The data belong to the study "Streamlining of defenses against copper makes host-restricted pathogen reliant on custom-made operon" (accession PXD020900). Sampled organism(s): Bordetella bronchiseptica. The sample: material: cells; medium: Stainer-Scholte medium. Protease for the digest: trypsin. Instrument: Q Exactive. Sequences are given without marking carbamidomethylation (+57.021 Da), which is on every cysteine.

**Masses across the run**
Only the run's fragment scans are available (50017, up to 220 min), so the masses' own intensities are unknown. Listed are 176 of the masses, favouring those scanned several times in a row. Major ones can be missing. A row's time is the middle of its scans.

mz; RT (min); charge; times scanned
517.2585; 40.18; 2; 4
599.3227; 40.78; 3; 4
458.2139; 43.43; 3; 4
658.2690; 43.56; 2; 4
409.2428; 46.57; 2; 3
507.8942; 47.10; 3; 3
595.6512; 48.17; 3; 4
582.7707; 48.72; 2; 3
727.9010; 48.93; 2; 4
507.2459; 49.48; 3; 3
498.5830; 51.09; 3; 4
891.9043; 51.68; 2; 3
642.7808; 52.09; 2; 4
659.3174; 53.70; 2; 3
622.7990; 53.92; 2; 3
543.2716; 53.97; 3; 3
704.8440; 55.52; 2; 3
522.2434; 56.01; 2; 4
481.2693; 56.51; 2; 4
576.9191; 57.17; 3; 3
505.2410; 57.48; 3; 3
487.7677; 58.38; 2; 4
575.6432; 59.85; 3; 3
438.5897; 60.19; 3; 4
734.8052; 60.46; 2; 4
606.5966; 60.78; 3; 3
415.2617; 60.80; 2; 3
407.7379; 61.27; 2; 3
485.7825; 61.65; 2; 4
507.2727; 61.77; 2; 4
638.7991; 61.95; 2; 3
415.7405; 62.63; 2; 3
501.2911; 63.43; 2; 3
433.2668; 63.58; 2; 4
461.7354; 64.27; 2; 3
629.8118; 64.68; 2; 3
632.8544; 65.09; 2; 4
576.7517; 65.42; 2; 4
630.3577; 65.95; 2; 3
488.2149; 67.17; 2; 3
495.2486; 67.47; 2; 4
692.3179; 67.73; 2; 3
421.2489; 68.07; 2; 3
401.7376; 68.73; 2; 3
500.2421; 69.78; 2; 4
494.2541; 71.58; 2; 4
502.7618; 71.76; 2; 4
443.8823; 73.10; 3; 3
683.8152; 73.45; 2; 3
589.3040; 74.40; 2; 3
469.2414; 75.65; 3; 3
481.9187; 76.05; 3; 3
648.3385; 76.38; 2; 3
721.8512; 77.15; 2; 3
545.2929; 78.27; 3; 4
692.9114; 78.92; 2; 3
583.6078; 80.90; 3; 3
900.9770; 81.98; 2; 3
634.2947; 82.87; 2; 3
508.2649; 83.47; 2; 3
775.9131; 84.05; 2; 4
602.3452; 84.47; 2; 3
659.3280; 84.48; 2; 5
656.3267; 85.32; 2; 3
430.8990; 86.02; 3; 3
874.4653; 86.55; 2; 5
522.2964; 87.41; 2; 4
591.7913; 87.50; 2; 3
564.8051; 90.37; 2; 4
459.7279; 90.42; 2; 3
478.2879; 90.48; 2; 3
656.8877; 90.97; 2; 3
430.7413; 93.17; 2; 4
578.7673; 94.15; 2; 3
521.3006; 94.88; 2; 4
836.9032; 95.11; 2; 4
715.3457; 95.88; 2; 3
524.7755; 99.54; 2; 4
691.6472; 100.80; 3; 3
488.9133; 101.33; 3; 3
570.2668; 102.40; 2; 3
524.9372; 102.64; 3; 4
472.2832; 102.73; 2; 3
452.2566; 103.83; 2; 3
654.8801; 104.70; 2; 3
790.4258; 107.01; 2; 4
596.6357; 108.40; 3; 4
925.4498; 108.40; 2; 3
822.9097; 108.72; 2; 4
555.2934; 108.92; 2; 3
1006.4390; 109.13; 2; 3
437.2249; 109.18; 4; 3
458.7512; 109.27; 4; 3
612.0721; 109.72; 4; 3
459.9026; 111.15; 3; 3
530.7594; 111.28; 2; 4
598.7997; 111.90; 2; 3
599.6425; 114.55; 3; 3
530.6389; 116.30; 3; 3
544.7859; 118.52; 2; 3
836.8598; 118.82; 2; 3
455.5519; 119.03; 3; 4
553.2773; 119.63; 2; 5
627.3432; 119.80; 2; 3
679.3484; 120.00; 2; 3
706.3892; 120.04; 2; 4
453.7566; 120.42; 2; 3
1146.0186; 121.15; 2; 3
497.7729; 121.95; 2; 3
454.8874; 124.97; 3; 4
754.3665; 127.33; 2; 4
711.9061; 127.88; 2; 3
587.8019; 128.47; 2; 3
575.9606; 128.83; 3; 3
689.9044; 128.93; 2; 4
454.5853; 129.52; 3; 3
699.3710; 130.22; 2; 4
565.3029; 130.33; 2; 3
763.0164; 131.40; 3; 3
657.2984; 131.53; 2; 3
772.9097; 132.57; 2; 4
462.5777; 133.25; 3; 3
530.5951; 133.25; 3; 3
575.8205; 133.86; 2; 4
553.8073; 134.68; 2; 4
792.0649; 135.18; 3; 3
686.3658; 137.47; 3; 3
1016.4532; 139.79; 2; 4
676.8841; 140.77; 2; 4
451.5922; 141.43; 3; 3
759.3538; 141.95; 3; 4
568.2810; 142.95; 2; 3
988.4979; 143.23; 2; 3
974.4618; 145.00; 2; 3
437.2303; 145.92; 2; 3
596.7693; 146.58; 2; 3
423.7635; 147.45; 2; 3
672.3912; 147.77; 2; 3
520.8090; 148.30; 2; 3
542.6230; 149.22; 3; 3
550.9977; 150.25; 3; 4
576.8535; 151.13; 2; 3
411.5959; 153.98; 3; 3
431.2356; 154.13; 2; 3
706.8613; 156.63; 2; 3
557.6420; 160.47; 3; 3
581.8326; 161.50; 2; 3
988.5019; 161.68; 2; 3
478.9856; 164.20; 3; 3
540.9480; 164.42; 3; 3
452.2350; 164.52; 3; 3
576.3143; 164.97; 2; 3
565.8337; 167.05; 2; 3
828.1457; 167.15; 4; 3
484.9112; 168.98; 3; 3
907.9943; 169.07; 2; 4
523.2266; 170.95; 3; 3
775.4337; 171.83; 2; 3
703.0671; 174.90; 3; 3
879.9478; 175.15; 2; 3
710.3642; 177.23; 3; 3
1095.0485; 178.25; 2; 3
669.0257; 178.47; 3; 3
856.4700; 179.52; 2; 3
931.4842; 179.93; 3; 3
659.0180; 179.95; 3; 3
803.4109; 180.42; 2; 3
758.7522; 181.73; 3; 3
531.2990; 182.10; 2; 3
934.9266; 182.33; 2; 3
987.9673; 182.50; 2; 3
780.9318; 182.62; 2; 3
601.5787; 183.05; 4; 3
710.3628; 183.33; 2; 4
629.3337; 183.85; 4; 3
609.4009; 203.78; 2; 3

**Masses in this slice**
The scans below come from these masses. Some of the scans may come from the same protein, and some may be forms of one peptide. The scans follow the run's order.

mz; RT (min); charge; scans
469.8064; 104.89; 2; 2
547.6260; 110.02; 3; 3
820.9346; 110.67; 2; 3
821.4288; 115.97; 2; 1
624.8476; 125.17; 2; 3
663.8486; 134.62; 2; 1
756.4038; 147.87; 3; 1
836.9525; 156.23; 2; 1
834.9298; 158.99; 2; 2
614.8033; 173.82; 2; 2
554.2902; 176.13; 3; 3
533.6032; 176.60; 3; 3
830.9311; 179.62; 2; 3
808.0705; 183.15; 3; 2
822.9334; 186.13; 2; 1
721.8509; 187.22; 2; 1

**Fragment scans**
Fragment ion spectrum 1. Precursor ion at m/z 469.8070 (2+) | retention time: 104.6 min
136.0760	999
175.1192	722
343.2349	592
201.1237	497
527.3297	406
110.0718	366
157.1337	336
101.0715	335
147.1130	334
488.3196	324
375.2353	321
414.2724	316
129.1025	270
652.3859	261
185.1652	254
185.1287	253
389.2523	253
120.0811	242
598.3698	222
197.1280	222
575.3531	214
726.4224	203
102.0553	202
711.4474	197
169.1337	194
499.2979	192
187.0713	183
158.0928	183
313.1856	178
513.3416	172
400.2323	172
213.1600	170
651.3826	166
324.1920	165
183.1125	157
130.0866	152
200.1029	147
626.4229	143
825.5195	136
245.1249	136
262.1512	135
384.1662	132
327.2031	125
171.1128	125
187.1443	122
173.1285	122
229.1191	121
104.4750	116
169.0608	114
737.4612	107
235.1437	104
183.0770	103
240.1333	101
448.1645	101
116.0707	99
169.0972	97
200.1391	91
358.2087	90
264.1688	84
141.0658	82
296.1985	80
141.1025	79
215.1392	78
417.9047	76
ID: IAQLVAPVK
How sure: high, 99%
Identified fragments: 147.1130 y1, 343.2349 y3, 414.2724 y4, 513.3416 y5, 626.4229 y6, 825.5195 y8, 185.1287 b2, 313.1856 b3, 129.1025 y1-H2O, 130.0866 y1-NH3, 737.4612 y7-NH3, 157.1337 a2, 101.0715 Q immonium

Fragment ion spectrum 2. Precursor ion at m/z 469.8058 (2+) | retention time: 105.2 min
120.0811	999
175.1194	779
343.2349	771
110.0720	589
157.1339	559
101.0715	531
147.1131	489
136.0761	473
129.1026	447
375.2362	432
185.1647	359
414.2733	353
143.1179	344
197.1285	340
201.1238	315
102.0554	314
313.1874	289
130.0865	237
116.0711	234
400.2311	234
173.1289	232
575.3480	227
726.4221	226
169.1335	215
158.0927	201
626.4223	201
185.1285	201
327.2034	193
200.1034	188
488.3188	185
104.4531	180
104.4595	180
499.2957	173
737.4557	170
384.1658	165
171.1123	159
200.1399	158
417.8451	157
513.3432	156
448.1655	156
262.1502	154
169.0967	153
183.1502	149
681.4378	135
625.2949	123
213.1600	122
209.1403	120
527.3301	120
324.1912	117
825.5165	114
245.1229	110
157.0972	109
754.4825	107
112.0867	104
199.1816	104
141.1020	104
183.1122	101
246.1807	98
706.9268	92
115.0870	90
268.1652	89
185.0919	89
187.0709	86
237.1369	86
The same precursor as scan 1. The peaks in common include that scan's b2, b3, y1, y3, y4, y5, y6 and y8.
ID: IAQLVAPVK
How sure: high, 99%
Identified fragments: 147.1131 y1, 246.1807 y2, 343.2349 y3, 414.2733 y4, 513.3432 y5, 626.4223 y6, 754.4825 y7, 825.5165 y8, 185.1285 b2, 313.1874 b3, 129.1026 y1-H2O, 130.0865 y1-NH3, 737.4557 y7-NH3, 157.1339 a2, 268.1652 internal VAP, 101.0715 Q immonium
Another precursor seems to contribute: M[Oxidation]YHVGEPSILSR/3 at m/z 468.90, with 175.1194 y1, 262.1502 y2, 375.2362 y3, 448.1655 b3, 488.3188 y4, 575.3480 y5

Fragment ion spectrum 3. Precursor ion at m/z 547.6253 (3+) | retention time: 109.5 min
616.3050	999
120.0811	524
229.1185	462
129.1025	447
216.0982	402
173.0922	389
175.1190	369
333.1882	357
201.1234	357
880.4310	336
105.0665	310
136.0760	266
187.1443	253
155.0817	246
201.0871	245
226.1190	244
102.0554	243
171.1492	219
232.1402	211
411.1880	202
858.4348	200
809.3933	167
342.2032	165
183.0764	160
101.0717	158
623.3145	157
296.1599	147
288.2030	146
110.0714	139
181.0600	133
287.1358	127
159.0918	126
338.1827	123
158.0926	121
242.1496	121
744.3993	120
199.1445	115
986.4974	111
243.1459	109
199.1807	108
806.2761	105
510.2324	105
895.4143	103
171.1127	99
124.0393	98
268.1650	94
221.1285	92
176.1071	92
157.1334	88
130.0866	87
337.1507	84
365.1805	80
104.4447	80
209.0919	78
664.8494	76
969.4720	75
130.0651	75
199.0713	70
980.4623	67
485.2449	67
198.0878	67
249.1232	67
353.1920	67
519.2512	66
ID: EAIDLLQNKPADASR
How sure: high, 99%
Identified fragments: 175.1190 y1, 333.1882 y3, 519.2512 y5, 616.3050 y6, 744.3993 y7, 858.4348 y8, 986.4974 y9, 201.0871 b2, 158.0926 y1-NH3, 216.0982 y4-NH3^2+, 969.4720 y9-NH3, 485.2449 y9-NH3^2+, 183.0764 b2-H2O, 296.1599 b3-H2O, 411.1880 b4-H2O, 102.0554 a1, 173.0922 a2, 342.2032 internal IDL, 101.0717 Q immonium

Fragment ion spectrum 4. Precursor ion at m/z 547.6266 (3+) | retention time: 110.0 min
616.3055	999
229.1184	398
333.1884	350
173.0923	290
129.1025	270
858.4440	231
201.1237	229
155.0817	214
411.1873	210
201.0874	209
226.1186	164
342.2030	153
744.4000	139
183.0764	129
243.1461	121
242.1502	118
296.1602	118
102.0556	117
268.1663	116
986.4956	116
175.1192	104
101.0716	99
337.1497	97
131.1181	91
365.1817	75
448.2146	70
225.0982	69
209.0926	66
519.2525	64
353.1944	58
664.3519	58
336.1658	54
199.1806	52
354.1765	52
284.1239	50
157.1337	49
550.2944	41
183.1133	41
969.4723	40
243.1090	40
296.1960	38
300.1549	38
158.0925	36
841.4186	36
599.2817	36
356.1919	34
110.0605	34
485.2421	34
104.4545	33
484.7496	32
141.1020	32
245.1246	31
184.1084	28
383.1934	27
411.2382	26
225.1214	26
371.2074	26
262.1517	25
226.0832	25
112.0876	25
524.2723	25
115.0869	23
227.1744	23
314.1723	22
Same precursor as scan 3. Shared peaks include that scan's b2, y1, y3, y5, y6, y7, y8 and y9.
ID: EAIDLLQNKPADASR
How sure: high, 99%
Identified fragments: 175.1192 y1, 262.1517 y2, 333.1884 y3, 448.2146 y4, 519.2525 y5, 616.3055 y6, 744.4000 y7, 858.4440 y8, 986.4956 y9, 550.2944 y10^2+, 664.3519 y12^2+, 201.0874 b2, 314.1723 b3, 158.0925 y1-NH3, 245.1246 y2-NH3, 599.2817 y6-NH3, 841.4186 y8-NH3, 969.4723 y9-NH3, 484.7496 y9-H2O^2+, 485.2421 y9-NH3^2+, 183.0764 b2-H2O, 296.1602 b3-H2O, 411.1873 b4-H2O, 524.2723 b5-H2O, 102.0556 a1, 173.0923 a2, 199.1806 internal LL-CO, 201.1237 internal ID-CO, 227.1744 internal LL, 229.1184 internal ID, 242.1502 internal LQ, 243.1090 internal QN, 243.1461 internal NK, 284.1239 internal PAD, 300.1549 internal AID, 342.2030 internal IDL, 356.1919 internal LQN, 411.2382 internal NKPA, 101.0716 Q immonium, 112.0876 R-NH3 immonium

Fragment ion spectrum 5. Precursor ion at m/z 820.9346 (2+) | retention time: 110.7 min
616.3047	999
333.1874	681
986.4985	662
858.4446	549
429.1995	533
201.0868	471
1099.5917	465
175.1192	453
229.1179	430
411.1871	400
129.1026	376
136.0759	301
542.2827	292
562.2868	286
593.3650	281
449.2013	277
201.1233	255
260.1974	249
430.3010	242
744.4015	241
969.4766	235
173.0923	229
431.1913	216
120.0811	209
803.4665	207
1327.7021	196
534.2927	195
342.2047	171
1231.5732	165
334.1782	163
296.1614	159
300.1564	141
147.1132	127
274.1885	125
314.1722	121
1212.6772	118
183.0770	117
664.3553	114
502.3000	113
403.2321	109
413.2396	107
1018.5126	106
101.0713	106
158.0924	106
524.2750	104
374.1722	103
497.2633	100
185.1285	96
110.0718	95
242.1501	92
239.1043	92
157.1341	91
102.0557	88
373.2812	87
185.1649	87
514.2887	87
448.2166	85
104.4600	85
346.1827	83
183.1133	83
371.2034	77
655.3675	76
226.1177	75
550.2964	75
Same neutral mass as scan 3, at another charge. The peaks in common include that scan's b2, y1, y3, y6, y7, y8 and y9.
ID: EAIDLLQNKPADASR
How sure: high, 99%
Identified fragments: 175.1192 y1, 333.1874 y3, 448.2166 y4, 616.3047 y6, 744.4015 y7, 858.4446 y8, 986.4985 y9, 1099.5917 y10, 550.2964 y10^2+, 1212.6772 y11, 1327.7021 y12, 664.3553 y12^2+, 201.0868 b2, 314.1722 b3, 429.1995 b4, 542.2827 b5, 655.3675 b6, 158.0924 y1-NH3, 431.1913 y4-NH3, 969.4766 y9-NH3, 183.0770 b2-H2O, 296.1614 b3-H2O, 411.1871 b4-H2O, 524.2750 b5-H2O, 102.0557 a1, 173.0923 a2, 514.2887 a5, 157.1341 internal AI-CO, 185.1285 internal AI, 201.1233 internal ID-CO, 229.1179 internal ID, 242.1501 internal LQ, 300.1564 internal AID, 342.2047 internal IDL, 371.2034 internal QNK, 413.2396 internal AIDL, 101.0713 Q immonium

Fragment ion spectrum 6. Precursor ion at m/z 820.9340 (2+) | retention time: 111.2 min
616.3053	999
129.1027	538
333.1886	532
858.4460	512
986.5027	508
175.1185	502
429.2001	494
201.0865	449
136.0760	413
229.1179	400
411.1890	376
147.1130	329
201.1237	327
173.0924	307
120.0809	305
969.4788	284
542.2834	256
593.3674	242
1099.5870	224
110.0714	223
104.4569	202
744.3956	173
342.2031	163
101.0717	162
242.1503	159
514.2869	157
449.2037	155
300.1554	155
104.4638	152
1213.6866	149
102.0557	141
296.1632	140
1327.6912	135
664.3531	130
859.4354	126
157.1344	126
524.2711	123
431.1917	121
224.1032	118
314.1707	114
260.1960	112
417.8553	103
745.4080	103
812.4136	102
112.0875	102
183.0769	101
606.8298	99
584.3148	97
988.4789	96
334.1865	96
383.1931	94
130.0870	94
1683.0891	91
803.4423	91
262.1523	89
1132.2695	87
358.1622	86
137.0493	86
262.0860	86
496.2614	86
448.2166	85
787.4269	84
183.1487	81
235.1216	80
Same neutral mass as scan 3, at another charge, but 2 min later. Shared peaks include that scan's b2, y1, y3, y6, y7, y8 and y9.
ID: EAIDLLQNKPADASR
How sure: high, 99%
Identified fragments: 175.1185 y1, 262.1523 y2, 333.1886 y3, 448.2166 y4, 616.3053 y6, 744.3956 y7, 858.4460 y8, 986.5027 y9, 1099.5870 y10, 606.8298 y11^2+, 1327.6912 y12, 664.3531 y12^2+, 201.0865 b2, 314.1707 b3, 429.2001 b4, 542.2834 b5, 431.1917 y4-NH3, 969.4788 y9-NH3, 183.0769 b2-H2O, 296.1632 b3-H2O, 411.1890 b4-H2O, 524.2711 b5-H2O, 102.0557 a1, 173.0924 a2, 514.2869 a5, 812.4136 parent-NH3^2+, 201.1237 internal ID-CO, 229.1179 internal ID, 242.1503 internal LQ, 300.1554 internal AID, 342.2031 internal IDL, 101.0717 Q immonium, 112.0875 R-NH3 immonium

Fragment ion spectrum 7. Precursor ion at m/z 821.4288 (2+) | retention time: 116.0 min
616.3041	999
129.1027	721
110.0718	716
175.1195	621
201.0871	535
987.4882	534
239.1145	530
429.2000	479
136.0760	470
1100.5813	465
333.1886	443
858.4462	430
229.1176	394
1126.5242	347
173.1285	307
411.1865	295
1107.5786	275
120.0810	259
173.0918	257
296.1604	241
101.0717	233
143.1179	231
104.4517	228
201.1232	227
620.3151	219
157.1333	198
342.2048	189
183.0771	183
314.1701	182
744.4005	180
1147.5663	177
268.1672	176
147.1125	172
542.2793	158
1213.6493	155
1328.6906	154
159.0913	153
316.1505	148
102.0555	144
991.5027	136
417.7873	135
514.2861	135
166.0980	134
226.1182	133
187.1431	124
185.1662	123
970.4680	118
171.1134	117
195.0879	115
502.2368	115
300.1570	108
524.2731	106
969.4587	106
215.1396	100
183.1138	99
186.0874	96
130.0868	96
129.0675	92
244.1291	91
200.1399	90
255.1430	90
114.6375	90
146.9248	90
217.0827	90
Compared with scan 4, this peptide measures about 0.99 Da heavier. Recurring here: scan 4's b2, b3, y1, y3, y6, y7 and y8. Moved by the same mass: that scan's y9 to 987.4882.
ID: EAIDLLQ[Deamidated]NKPADASR
How sure: high, 98%
Identified fragments: 175.1195 y1, 333.1886 y3, 616.3041 y6, 744.4005 y7, 858.4462 y8, 987.4882 y9, 1100.5813 y10, 1213.6493 y11, 1328.6906 y12, 201.0871 b2, 314.1701 b3, 429.2000 b4, 542.2793 b5, 969.4587 y9-H2O, 970.4680 y9-NH3, 183.0771 b2-H2O, 296.1604 b3-H2O, 411.1865 b4-H2O, 524.2731 b5-H2O, 102.0555 a1, 173.0918 a2, 514.2861 a5, 201.1232 internal ID-CO, 229.1176 internal ID, 300.1570 internal AID, 342.2048 internal IDL

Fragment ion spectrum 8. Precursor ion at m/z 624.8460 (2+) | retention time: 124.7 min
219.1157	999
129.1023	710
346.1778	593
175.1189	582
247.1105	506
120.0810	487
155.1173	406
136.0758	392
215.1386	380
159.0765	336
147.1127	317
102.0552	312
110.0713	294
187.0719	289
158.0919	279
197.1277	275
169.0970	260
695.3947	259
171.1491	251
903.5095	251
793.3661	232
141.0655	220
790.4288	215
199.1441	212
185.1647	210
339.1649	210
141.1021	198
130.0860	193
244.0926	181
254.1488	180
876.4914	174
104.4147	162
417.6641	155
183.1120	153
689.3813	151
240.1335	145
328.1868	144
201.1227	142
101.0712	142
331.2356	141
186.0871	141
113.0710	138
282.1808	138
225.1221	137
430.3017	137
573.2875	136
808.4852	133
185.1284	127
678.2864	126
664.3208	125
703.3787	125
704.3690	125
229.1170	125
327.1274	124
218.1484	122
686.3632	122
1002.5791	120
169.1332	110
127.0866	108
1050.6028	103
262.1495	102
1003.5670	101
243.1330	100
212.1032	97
ID: M[Oxidation]VVITSGDVLAK
How sure: high, 99%
Identified fragments: 147.1127 y1, 218.1484 y2, 331.2356 y3, 430.3017 y4, 689.3813 y7, 790.4288 y8, 903.5095 y9, 1002.5791 y10, 247.1105 b2, 346.1778 b3, 704.3690 b7, 129.1023 y1-H2O, 130.0860 y1-NH3, 201.1227 y2-NH3, 183.1120 b2-CH4SO, 282.1808 b3-CH4SO, 219.1157 a2, 328.1868 internal DVL

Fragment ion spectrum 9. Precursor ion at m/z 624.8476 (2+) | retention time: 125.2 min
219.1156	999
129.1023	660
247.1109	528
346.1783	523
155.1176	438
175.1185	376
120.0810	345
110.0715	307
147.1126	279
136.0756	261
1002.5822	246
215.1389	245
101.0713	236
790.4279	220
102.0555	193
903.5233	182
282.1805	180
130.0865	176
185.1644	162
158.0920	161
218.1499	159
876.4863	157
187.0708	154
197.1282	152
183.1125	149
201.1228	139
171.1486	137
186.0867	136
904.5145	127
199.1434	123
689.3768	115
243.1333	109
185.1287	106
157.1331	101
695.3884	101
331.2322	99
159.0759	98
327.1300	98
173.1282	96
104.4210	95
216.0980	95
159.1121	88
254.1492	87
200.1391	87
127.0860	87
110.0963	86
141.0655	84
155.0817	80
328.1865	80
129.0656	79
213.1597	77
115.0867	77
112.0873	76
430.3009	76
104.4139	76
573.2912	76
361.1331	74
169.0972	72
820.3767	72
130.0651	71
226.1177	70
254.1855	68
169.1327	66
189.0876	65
The same precursor as scan 8. Recurring here: scan 8's b3, y1, y2, y3, y4, y7, y8 and y10.
ID: M[Oxidation]VVITSGDVLAK
How sure: high, 99%
Identified fragments: 147.1126 y1, 218.1499 y2, 331.2322 y3, 430.3009 y4, 689.3768 y7, 790.4279 y8, 1002.5822 y10, 247.1109 b2, 346.1783 b3, 129.1023 y1-H2O, 130.0865 y1-NH3, 200.1391 y2-H2O, 201.1228 y2-NH3, 183.1125 b2-CH4SO, 282.1805 b3-CH4SO, 219.1156 a2, 328.1865 internal DVL, 361.1331 internal TSGD

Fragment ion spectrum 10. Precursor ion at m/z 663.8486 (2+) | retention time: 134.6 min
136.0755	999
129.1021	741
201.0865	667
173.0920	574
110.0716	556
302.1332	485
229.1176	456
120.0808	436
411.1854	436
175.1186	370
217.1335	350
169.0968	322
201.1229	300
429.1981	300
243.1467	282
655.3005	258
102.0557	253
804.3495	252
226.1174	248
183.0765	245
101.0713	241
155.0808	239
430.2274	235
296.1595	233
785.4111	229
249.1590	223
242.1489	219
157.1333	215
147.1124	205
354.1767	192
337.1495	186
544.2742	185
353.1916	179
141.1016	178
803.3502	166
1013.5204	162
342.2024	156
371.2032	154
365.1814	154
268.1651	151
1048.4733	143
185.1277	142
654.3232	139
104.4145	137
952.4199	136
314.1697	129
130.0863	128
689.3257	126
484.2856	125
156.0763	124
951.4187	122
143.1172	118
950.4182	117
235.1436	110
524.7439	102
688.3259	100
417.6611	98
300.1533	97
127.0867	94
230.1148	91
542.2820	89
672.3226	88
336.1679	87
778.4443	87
Compared with scan 6, this peptide measures about 314.17 Da lighter. Recurring here: scan 6's b2, b3, b4 and b5. Moved by the same mass: that scan's y6 to 302.1332 (y3 here), y7 to 430.2274 (y4 here), y8 to 544.2742 (y5 here), y9 to 672.3226 (y6 here), y10 to 785.4111 (y7 here).
ID: EAIDLLQNKPAD
How sure: high, 99%
Identified fragments: 302.1332 y3, 430.2274 y4, 544.2742 y5, 672.3226 y6, 785.4111 y7, 1013.5204 y9, 201.0865 b2, 314.1697 b3, 429.1981 b4, 542.2820 b5, 654.3232 y6-H2O, 655.3005 y6-NH3, 183.0765 b2-H2O, 296.1595 b3-H2O, 411.1854 b4-H2O, 102.0557 a1, 173.0920 a2, 300.1533 internal AID, 342.2024 internal IDL, 371.2032 internal QNK, 484.2856 internal LQNK, 101.0713 Q immonium

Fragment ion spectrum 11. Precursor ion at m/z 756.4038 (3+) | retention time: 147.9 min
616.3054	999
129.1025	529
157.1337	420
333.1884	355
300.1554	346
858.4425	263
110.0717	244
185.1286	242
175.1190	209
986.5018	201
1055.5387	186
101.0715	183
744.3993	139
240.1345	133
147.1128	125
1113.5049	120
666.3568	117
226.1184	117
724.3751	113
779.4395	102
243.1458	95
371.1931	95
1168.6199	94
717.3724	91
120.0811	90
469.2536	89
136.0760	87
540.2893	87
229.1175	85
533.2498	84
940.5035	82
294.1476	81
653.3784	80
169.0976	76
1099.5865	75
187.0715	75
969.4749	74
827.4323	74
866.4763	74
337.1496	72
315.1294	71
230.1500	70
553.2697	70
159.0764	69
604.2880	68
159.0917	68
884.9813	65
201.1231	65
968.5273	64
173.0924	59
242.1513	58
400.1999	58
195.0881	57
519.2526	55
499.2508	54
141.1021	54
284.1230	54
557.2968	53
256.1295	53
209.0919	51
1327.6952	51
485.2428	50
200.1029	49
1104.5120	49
Compared with scan 4, the neutral mass is about 626.33 Da heavier. The peaks in common include that scan's y1, y3, y5, y6, y7, y8 and y9. Moved by the same mass: scan 4's b2 to 827.4323 (b8 here), b3 to 940.5035 (b9 here).
ID: ALDAQKEAIDLLQNKPADASR
How sure: high, 99%
Identified fragments: 175.1190 y1, 333.1884 y3, 519.2526 y5, 616.3054 y6, 744.3993 y7, 858.4425 y8, 986.5018 y9, 1099.5865 y10, 1327.6952 y12, 884.9813 y16^2+, 185.1286 b2, 300.1554 b3, 371.1931 b4, 499.2508 b5, 827.4323 b8, 940.5035 b9, 1055.5387 b10, 1168.6199 b11, 969.4749 y9-NH3, 485.2428 y9-NH3^2+, 157.1337 a2, 141.1021 internal PA-CO, 159.0764 internal AS, 169.0976 internal PA, 187.0715 internal DA, 200.1029 internal AQ, 201.1231 internal LD-CO, 229.1175 internal LD, 242.1513 internal LQ, 243.1458 internal NK, 284.1230 internal PAD, 315.1294 internal DAQ, 101.0715 Q immonium
Another precursor seems to contribute: HGASTVLISPAAEGTGVIAGGPM[Oxidation]R/3 at m/z 755.73, with 195.0881 b2, 533.2498 y5, 553.2697 b6, 604.2880 y6, 666.3568 b7, 717.3724 y7, 779.4395 b8, 866.4763 b9

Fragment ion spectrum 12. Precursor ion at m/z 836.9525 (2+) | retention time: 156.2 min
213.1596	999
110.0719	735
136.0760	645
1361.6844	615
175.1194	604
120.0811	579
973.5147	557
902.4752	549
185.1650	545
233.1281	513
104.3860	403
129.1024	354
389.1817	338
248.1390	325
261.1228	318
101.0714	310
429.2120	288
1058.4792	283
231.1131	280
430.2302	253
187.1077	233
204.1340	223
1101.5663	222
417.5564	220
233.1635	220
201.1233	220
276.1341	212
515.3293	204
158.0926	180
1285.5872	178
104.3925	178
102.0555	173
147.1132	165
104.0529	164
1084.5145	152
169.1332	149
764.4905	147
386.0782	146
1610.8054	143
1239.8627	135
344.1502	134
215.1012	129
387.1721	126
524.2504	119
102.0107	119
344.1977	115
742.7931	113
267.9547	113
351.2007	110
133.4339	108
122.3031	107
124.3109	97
ID: IVVPYQAGGGTDQVLR
How sure: fairly high, 90%
Identified fragments: 175.1194 y1, 515.3293 y4, 902.4752 y9, 973.5147 y10, 1101.5663 y11, 1361.6844 y13, 213.1596 b2, 158.0926 y1-NH3, 185.1650 a2, 389.1817 internal PYQ, 101.0714 Q immonium, 136.0760 Y immonium

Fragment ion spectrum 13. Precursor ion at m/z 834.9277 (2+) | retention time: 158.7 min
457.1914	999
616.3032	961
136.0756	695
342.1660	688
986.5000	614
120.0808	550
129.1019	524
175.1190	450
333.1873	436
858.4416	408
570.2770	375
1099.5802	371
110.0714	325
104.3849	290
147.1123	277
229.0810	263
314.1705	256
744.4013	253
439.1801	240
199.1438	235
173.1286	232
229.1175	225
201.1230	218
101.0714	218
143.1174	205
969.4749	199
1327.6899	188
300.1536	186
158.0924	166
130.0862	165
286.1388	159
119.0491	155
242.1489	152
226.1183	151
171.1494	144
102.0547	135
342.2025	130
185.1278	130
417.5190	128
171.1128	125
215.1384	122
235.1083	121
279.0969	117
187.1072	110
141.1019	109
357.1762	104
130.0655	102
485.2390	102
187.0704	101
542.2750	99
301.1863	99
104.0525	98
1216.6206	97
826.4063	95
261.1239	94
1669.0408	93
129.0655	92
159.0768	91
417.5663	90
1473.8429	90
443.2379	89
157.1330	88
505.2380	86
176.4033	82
Compared with scan 4, this peptide measures about 27.98 Da heavier. Shared peaks include scan 4's y1, y3, y6, y7, y8 and y9.
ID: [Formyl]-EAIDLLQNKPADASR
How sure: fairly high, 90%
Identified fragments: 175.1190 y1, 333.1873 y3, 616.3032 y6, 744.4013 y7, 858.4416 y8, 986.5000 y9, 1099.5802 y10, 1327.6899 y12, 229.0810 b2, 342.1660 b3, 457.1914 b4, 570.2770 b5, 158.0924 y1-NH3, 969.4749 y9-NH3, 485.2390 y9-NH3^2+, 439.1801 b4-H2O, 314.1705 a3, 826.4063 parent-NH3^2+, 157.1330 internal AI-CO, 159.0768 internal AS, 185.1278 internal AI, 187.0704 internal AD, 201.1230 internal ID-CO, 229.1175 internal ID, 242.1489 internal LQ, 300.1536 internal AID, 342.2025 internal IDL, 101.0714 Q immonium, 102.0547 E immonium

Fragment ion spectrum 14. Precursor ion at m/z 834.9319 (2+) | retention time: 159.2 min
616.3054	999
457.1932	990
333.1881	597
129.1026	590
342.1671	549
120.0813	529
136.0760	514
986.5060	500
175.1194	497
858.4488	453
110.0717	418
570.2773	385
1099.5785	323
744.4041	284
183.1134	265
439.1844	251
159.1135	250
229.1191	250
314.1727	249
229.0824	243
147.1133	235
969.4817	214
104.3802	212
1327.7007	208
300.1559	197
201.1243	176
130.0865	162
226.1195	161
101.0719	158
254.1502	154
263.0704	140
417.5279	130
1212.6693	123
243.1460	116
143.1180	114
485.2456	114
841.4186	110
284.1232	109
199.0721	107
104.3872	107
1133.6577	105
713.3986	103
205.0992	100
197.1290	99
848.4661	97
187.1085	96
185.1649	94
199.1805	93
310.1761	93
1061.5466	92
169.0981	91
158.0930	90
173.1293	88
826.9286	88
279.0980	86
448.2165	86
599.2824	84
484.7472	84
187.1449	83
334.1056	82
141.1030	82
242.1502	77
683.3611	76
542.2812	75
Same precursor as scan 13. Recurring here: scan 13's y1, y3, y6, y7, y8, y9, y10 and y12.
ID: [Formyl]-EAIDLLQNKPADASR
How sure: fairly high, 90%
Identified fragments: 175.1194 y1, 333.1881 y3, 448.2165 y4, 616.3054 y6, 744.4041 y7, 858.4488 y8, 986.5060 y9, 1099.5785 y10, 1212.6693 y11, 1327.7007 y12, 229.0824 b2, 342.1671 b3, 457.1932 b4, 570.2773 b5, 683.3611 b6, 158.0930 y1-NH3, 599.2824 y6-NH3, 841.4186 y8-NH3, 969.4817 y9-NH3, 484.7472 y9-H2O^2+, 485.2456 y9-NH3^2+, 439.1844 b4-H2O, 314.1727 a3, 542.2812 a5, 141.1030 internal PA-CO, 169.0981 internal PA, 201.1243 internal ID-CO, 229.1191 internal ID, 242.1502 internal LQ, 243.1460 internal NK, 284.1232 internal PAD, 300.1559 internal AID, 101.0719 Q immonium

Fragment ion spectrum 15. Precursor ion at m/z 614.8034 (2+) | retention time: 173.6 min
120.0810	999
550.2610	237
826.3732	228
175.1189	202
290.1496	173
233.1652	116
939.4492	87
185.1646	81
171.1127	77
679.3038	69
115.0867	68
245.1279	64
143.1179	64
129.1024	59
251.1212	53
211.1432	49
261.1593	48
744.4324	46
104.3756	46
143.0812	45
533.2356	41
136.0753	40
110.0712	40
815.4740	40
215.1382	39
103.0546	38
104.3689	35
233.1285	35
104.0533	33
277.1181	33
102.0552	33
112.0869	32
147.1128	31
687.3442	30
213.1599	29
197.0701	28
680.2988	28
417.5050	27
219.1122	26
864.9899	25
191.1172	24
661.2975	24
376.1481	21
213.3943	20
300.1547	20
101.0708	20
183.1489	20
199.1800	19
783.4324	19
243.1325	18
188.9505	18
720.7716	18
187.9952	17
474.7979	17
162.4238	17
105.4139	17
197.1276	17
ID: AAFLFEPYDR
How sure: high, 99%
Identified fragments: 175.1189 y1, 550.2610 y4, 679.3038 y5, 826.3732 y6, 143.0812 b2, 290.1496 b3, 533.2356 y4-NH3, 661.2975 y5-H2O, 115.0867 a2, 191.1172 internal AF-CO, 219.1122 internal AF, 233.1652 internal FL-CO, 261.1593 internal FL, 277.1181 internal FE, 376.1481 internal PYD, 102.0552 E immonium, 112.0869 R-NH3 immonium, 120.0810 F immonium, 136.0753 Y immonium

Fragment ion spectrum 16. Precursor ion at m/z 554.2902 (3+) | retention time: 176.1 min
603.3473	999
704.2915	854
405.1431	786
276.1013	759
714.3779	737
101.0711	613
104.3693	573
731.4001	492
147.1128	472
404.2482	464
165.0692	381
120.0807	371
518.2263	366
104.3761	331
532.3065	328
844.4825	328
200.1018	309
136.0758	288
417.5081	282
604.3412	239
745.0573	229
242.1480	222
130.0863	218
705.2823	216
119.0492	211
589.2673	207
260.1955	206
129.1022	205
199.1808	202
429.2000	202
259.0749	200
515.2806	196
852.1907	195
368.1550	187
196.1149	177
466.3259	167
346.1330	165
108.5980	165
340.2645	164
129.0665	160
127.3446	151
ID: M[Oxidation]QEIADILQAQGSLK
How sure: high, 99%
Identified fragments: 147.1128 y1, 260.1955 y2, 404.2482 y4, 532.3065 y5, 603.3473 y6, 731.4001 y7, 844.4825 y8, 276.1013 b2, 405.1431 b3, 518.2263 b4, 589.2673 b5, 704.2915 b6, 129.1022 y1-H2O, 130.0863 y1-NH3, 515.2806 y5-NH3, 714.3779 y7-NH3, 259.0749 b2-NH3, 200.1018 internal QA, 242.1480 internal LQ, 429.2000 internal EIAD, 101.0711 Q immonium

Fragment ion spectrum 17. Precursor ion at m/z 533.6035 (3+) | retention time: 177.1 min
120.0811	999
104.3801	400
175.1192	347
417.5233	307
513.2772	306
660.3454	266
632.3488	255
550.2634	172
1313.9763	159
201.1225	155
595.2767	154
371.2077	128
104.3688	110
Relative to scan 15, the neutral mass is about 370.20 Da heavier. Shared peaks include scan 15's y1 and y4. Moved by the same mass: scan 15's b2 to 513.2772 (b5 here), b3 to 660.3454 (b6 here).
ID: RVDAAFLFEPYDR
How sure: fairly high, 90%
Identified fragments: 175.1192 y1, 550.2634 y4, 371.2077 b3, 513.2772 b5, 660.3454 b6, 120.0811 b2-NH3^2+, 632.3488 a6

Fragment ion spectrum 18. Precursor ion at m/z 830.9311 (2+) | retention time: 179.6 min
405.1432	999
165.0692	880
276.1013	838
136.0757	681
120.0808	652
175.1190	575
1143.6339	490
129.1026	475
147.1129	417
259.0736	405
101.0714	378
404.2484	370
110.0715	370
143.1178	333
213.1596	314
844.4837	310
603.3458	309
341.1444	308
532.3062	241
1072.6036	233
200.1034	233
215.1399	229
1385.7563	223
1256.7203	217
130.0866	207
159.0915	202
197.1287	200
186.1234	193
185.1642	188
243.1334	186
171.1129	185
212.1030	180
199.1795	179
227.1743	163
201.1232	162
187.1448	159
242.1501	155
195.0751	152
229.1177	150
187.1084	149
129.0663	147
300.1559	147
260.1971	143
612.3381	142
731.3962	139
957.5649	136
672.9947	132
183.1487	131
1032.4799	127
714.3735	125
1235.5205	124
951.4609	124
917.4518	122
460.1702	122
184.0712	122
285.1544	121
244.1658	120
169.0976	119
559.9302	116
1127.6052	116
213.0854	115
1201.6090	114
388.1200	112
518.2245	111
The same neutral mass as scan 16, at another charge, but 3 min later. Recurring here: scan 16's b4, y1, y2, y4, y5, y6, y7 and y8.
ID: M[Oxidation]QEIADILQAQGSLK
How sure: high, 99%
Identified fragments: 147.1129 y1, 260.1971 y2, 404.2484 y4, 532.3062 y5, 603.3458 y6, 731.3962 y7, 844.4837 y8, 957.5649 y9, 1072.6036 y10, 1143.6339 y11, 1256.7203 y12, 1385.7563 y13, 276.1013 b2, 405.1432 b3, 518.2245 b4, 129.1026 y1-H2O, 130.0866 y1-NH3, 714.3735 y7-NH3, 212.1030 b2-CH4SO, 259.0736 b2-NH3, 341.1444 b3-CH4SO, 388.1200 b3-NH3, 300.1559 internal IAD, 101.0714 Q immonium

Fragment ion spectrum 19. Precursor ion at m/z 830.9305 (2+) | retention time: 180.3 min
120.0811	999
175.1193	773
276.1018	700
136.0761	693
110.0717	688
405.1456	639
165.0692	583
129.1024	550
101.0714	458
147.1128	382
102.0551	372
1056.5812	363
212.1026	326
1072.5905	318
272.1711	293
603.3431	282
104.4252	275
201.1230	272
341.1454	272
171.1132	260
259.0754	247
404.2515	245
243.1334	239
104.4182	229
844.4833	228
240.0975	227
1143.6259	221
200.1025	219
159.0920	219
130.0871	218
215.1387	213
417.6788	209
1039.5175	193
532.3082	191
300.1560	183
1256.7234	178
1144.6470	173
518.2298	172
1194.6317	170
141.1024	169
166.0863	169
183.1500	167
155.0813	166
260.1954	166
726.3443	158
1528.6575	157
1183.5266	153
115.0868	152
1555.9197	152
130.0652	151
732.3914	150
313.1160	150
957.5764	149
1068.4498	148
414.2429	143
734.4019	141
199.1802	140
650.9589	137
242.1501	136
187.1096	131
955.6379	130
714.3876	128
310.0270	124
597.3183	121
The same precursor as scan 18. The peaks in common include that scan's y4, y5, y6, y8, y9, y10, y11 and y12.
ID: M[Oxidation]QEIADILQAQGSLK
How sure: high, 99%
Identified fragments: 147.1128 y1, 260.1954 y2, 404.2515 y4, 532.3082 y5, 603.3431 y6, 844.4833 y8, 957.5764 y9, 1072.5905 y10, 1143.6259 y11, 1256.7234 y12, 276.1018 b2, 405.1456 b3, 518.2298 b4, 129.1024 y1-H2O, 130.0871 y1-NH3, 714.3876 y7-NH3, 414.2429 y8-NH3^2+, 212.1026 b2-CH4SO, 259.0754 b2-NH3, 341.1454 b3-CH4SO, 300.1560 internal IAD, 101.0714 Q immonium, 102.0551 E immonium

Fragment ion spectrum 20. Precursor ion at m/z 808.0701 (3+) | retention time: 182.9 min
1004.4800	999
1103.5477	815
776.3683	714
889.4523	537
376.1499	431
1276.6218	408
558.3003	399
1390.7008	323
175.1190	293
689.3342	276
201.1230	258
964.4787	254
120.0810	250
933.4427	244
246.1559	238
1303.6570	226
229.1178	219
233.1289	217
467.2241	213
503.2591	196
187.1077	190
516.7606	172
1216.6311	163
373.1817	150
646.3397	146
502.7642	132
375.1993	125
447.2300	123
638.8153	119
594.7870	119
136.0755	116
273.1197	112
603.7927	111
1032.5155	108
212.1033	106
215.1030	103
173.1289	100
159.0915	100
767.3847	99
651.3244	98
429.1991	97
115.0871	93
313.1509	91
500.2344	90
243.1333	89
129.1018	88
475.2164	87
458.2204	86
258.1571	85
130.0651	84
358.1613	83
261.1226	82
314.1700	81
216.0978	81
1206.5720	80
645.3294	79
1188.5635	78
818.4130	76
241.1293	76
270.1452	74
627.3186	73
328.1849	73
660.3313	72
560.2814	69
ID: TRDGKPYDVSSIVDLSWQEAR
How sure: high, 99%
Identified fragments: 175.1190 y1, 246.1559 y2, 375.1993 y3, 503.2591 y4, 689.3342 y5, 776.3683 y6, 889.4523 y7, 1004.4800 y8, 1103.5477 y9, 1216.6311 y10, 1303.6570 y11, 1390.7008 y12, 258.1571 b2, 373.1817 b3, 558.3003 b5, 328.1849 b6^2+, 818.4130 b7, 933.4427 b8, 467.2241 b8^2+, 1032.5155 b9, 516.7606 b9^2+, 560.2814 b10^2+, 1206.5720 b11, 603.7927 b11^2+, 660.3313 b12^2+, 767.3847 b14^2+, 241.1293 b2-NH3, 458.2204 b8-H2O^2+, 1188.5635 b11-H2O, 594.7870 b11-H2O^2+, 651.3244 b12-H2O^2+, 173.1289 internal SI-CO, 187.1077 internal VS, 201.1230 internal SI, 215.1030 internal DV, 229.1178 internal DL, 233.1289 internal PY-CO, 261.1226 internal PY, 376.1499 internal PYD, 475.2164 internal PYDV, 136.0755 Y immonium, 159.0915 W immonium

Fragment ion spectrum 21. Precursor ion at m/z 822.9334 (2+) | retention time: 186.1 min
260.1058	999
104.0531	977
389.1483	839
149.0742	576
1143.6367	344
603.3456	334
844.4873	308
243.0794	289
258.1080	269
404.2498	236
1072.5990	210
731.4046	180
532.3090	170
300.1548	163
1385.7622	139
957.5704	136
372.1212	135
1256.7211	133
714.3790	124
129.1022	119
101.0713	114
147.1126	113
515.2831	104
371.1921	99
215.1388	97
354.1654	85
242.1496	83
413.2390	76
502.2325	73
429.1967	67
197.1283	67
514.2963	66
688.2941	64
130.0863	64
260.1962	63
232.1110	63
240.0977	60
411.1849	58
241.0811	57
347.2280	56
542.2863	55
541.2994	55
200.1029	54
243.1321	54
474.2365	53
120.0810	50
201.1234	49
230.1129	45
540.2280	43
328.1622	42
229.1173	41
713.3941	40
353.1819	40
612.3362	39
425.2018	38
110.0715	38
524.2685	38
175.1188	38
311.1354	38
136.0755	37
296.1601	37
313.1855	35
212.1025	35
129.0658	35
Against scan 19, the neutral mass is about 15.99 Da lighter. The peaks in common include that scan's y4, y5, y6, y8, y9, y10, y11 and y12. Shifted by that mass: scan 19's b2 to 260.1058, b3 to 389.1483, b4 to 502.2325.
ID: MQEIADILQAQGSLK
How sure: high, 99%
Identified fragments: 147.1126 y1, 260.1962 y2, 347.2280 y3, 404.2498 y4, 532.3090 y5, 603.3456 y6, 731.4046 y7, 844.4873 y8, 957.5704 y9, 1072.5990 y10, 1143.6367 y11, 1256.7211 y12, 1385.7622 y13, 260.1058 b2, 389.1483 b3, 502.2325 b4, 688.2941 b6, 129.1022 y1-H2O, 130.0863 y1-NH3, 514.2963 y5-H2O, 515.2831 y5-NH3, 713.3941 y7-H2O, 714.3790 y7-NH3, 243.0794 b2-NH3, 372.1212 b3-NH3, 232.1110 a2, 474.2365 a4, 200.1029 internal QA, 201.1234 internal SL, 215.1388 internal EI-CO, 229.1173 internal DI, 230.1129 internal QE-CO, 240.0977 internal QE-H2O, 242.1496 internal LQ, 243.1321 internal EI, 258.1080 internal QE, 300.1548 internal IAD, 313.1855 internal LQA, 328.1622 internal QAQ, 353.1819 internal QEI-H2O, 371.1921 internal QEI, 413.2390 internal IADI, 429.1967 internal EIAD, 101.0713 Q immonium, 104.0531 M immonium

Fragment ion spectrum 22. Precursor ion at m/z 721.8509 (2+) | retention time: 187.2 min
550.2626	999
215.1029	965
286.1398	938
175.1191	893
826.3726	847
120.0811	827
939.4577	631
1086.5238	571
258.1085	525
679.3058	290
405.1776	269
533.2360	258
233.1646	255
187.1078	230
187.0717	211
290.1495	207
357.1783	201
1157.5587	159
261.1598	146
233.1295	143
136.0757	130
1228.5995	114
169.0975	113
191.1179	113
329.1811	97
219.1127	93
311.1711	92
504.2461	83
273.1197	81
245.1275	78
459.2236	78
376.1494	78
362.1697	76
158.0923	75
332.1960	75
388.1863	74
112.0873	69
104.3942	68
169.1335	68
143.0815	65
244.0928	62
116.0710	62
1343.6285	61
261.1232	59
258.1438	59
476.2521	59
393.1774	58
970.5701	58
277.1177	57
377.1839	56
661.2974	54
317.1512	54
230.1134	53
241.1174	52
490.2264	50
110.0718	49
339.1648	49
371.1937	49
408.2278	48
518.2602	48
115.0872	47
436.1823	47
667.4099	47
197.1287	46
Relative to scan 17, this peptide measures about 156.10 Da lighter. Shared peaks include scan 17's y1 and y4. Moved by the same mass: scan 17's b3 to 215.1029 (b2 here), b5 to 357.1783 (b4 here), b6 to 504.2461 (b5 here).
ID: VDAAFLFEPYDR
How sure: high, 99%
Identified fragments: 175.1191 y1, 290.1495 y2, 550.2626 y4, 679.3058 y5, 826.3726 y6, 939.4577 y7, 1086.5238 y8, 1157.5587 y9, 1228.5995 y10, 1343.6285 y11, 215.1029 b2, 286.1398 b3, 357.1783 b4, 504.2461 b5, 158.0923 y1-NH3, 273.1197 y2-NH3, 436.1823 y3-NH3, 533.2360 y4-NH3, 661.2974 y5-H2O, 405.1776 y6-NH3^2+, 339.1648 b4-H2O, 187.1078 a2, 258.1438 a3, 329.1811 a4, 476.2521 a5, 115.0872 internal AA-CO, 143.0815 internal AA, 187.0717 internal DA, 191.1179 internal AF-CO, 219.1127 internal AF, 233.1295 internal PY-CO, 233.1646 internal FL-CO, 258.1085 internal DAA, 261.1232 internal PY, 261.1598 internal FL, 277.1177 internal FE, 332.1960 internal AFL, 376.1494 internal PYD, 408.2278 internal FLF, 112.0873 R-NH3 immonium, 120.0811 F immonium, 136.0757 Y immonium

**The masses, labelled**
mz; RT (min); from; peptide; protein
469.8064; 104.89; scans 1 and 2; IAQLVAPVK; NMT1/THI5-like protein (A0ABR4RBE6)
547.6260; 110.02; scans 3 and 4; EAIDLLQNKPADASR; NMT1/THI5-like protein (A0ABR4RBE6)
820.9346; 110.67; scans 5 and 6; EAIDLLQNKPADASR; NMT1/THI5-like protein (A0ABR4RBE6)
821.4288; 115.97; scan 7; EAIDLLQ[Deamidated]NKPADASR; NMT1/THI5-like protein (A0ABR4RBE6)
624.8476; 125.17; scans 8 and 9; M[Oxidation]VVITSGDVLAK; NMT1/THI5-like protein (A0ABR4RBE6)
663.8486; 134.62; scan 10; EAIDLLQNKPAD; NMT1/THI5-like protein (A0ABR4RBE6)
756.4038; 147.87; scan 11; ALDAQKEAIDLLQNKPADASR; NMT1/THI5-like protein (A0ABR4RBE6)
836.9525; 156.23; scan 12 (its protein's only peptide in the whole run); IVVPYQAGGGTDQVLR; Tripartite tricarboxylate transporter family receptor (A0ABR4RGA1) (rests on one peptide)
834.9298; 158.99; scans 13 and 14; [Formyl]-EAIDLLQNKPADASR; NMT1/THI5-like protein (A0ABR4RBE6)
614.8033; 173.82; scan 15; AAFLFEPYDR; NMT1/THI5-like protein (A0ABR4RBE6)
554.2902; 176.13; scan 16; M[Oxidation]QEIADILQAQGSLK; NMT1/THI5-like protein (A0ABR4RBE6)
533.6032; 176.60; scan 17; RVDAAFLFEPYDR; NMT1/THI5-like protein (A0ABR4RBE6)
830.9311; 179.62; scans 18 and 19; M[Oxidation]QEIADILQAQGSLK; NMT1/THI5-like protein (A0ABR4RBE6)
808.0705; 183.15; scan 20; TRDGKPYDVSSIVDLSWQEAR; NMT1/THI5-like protein (A0ABR4RBE6)
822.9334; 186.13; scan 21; MQEIADILQAQGSLK; NMT1/THI5-like protein (A0ABR4RBE6)
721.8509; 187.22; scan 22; VDAAFLFEPYDR; NMT1/THI5-like protein (A0ABR4RBE6)

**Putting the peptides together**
- Scans 1, 2, 3, 4, 5, 6, 7, 8, 9, 10, 11, 13, 14, 15, 16, 17, 18, 19, 20, 21 and 22: 10 peptides of NMT1/THI5-like protein (L490_2849, A0ABR4RBE6). These scans cover residues 174-195, 209-220, 228-248 and 295-330 of its 332 residues.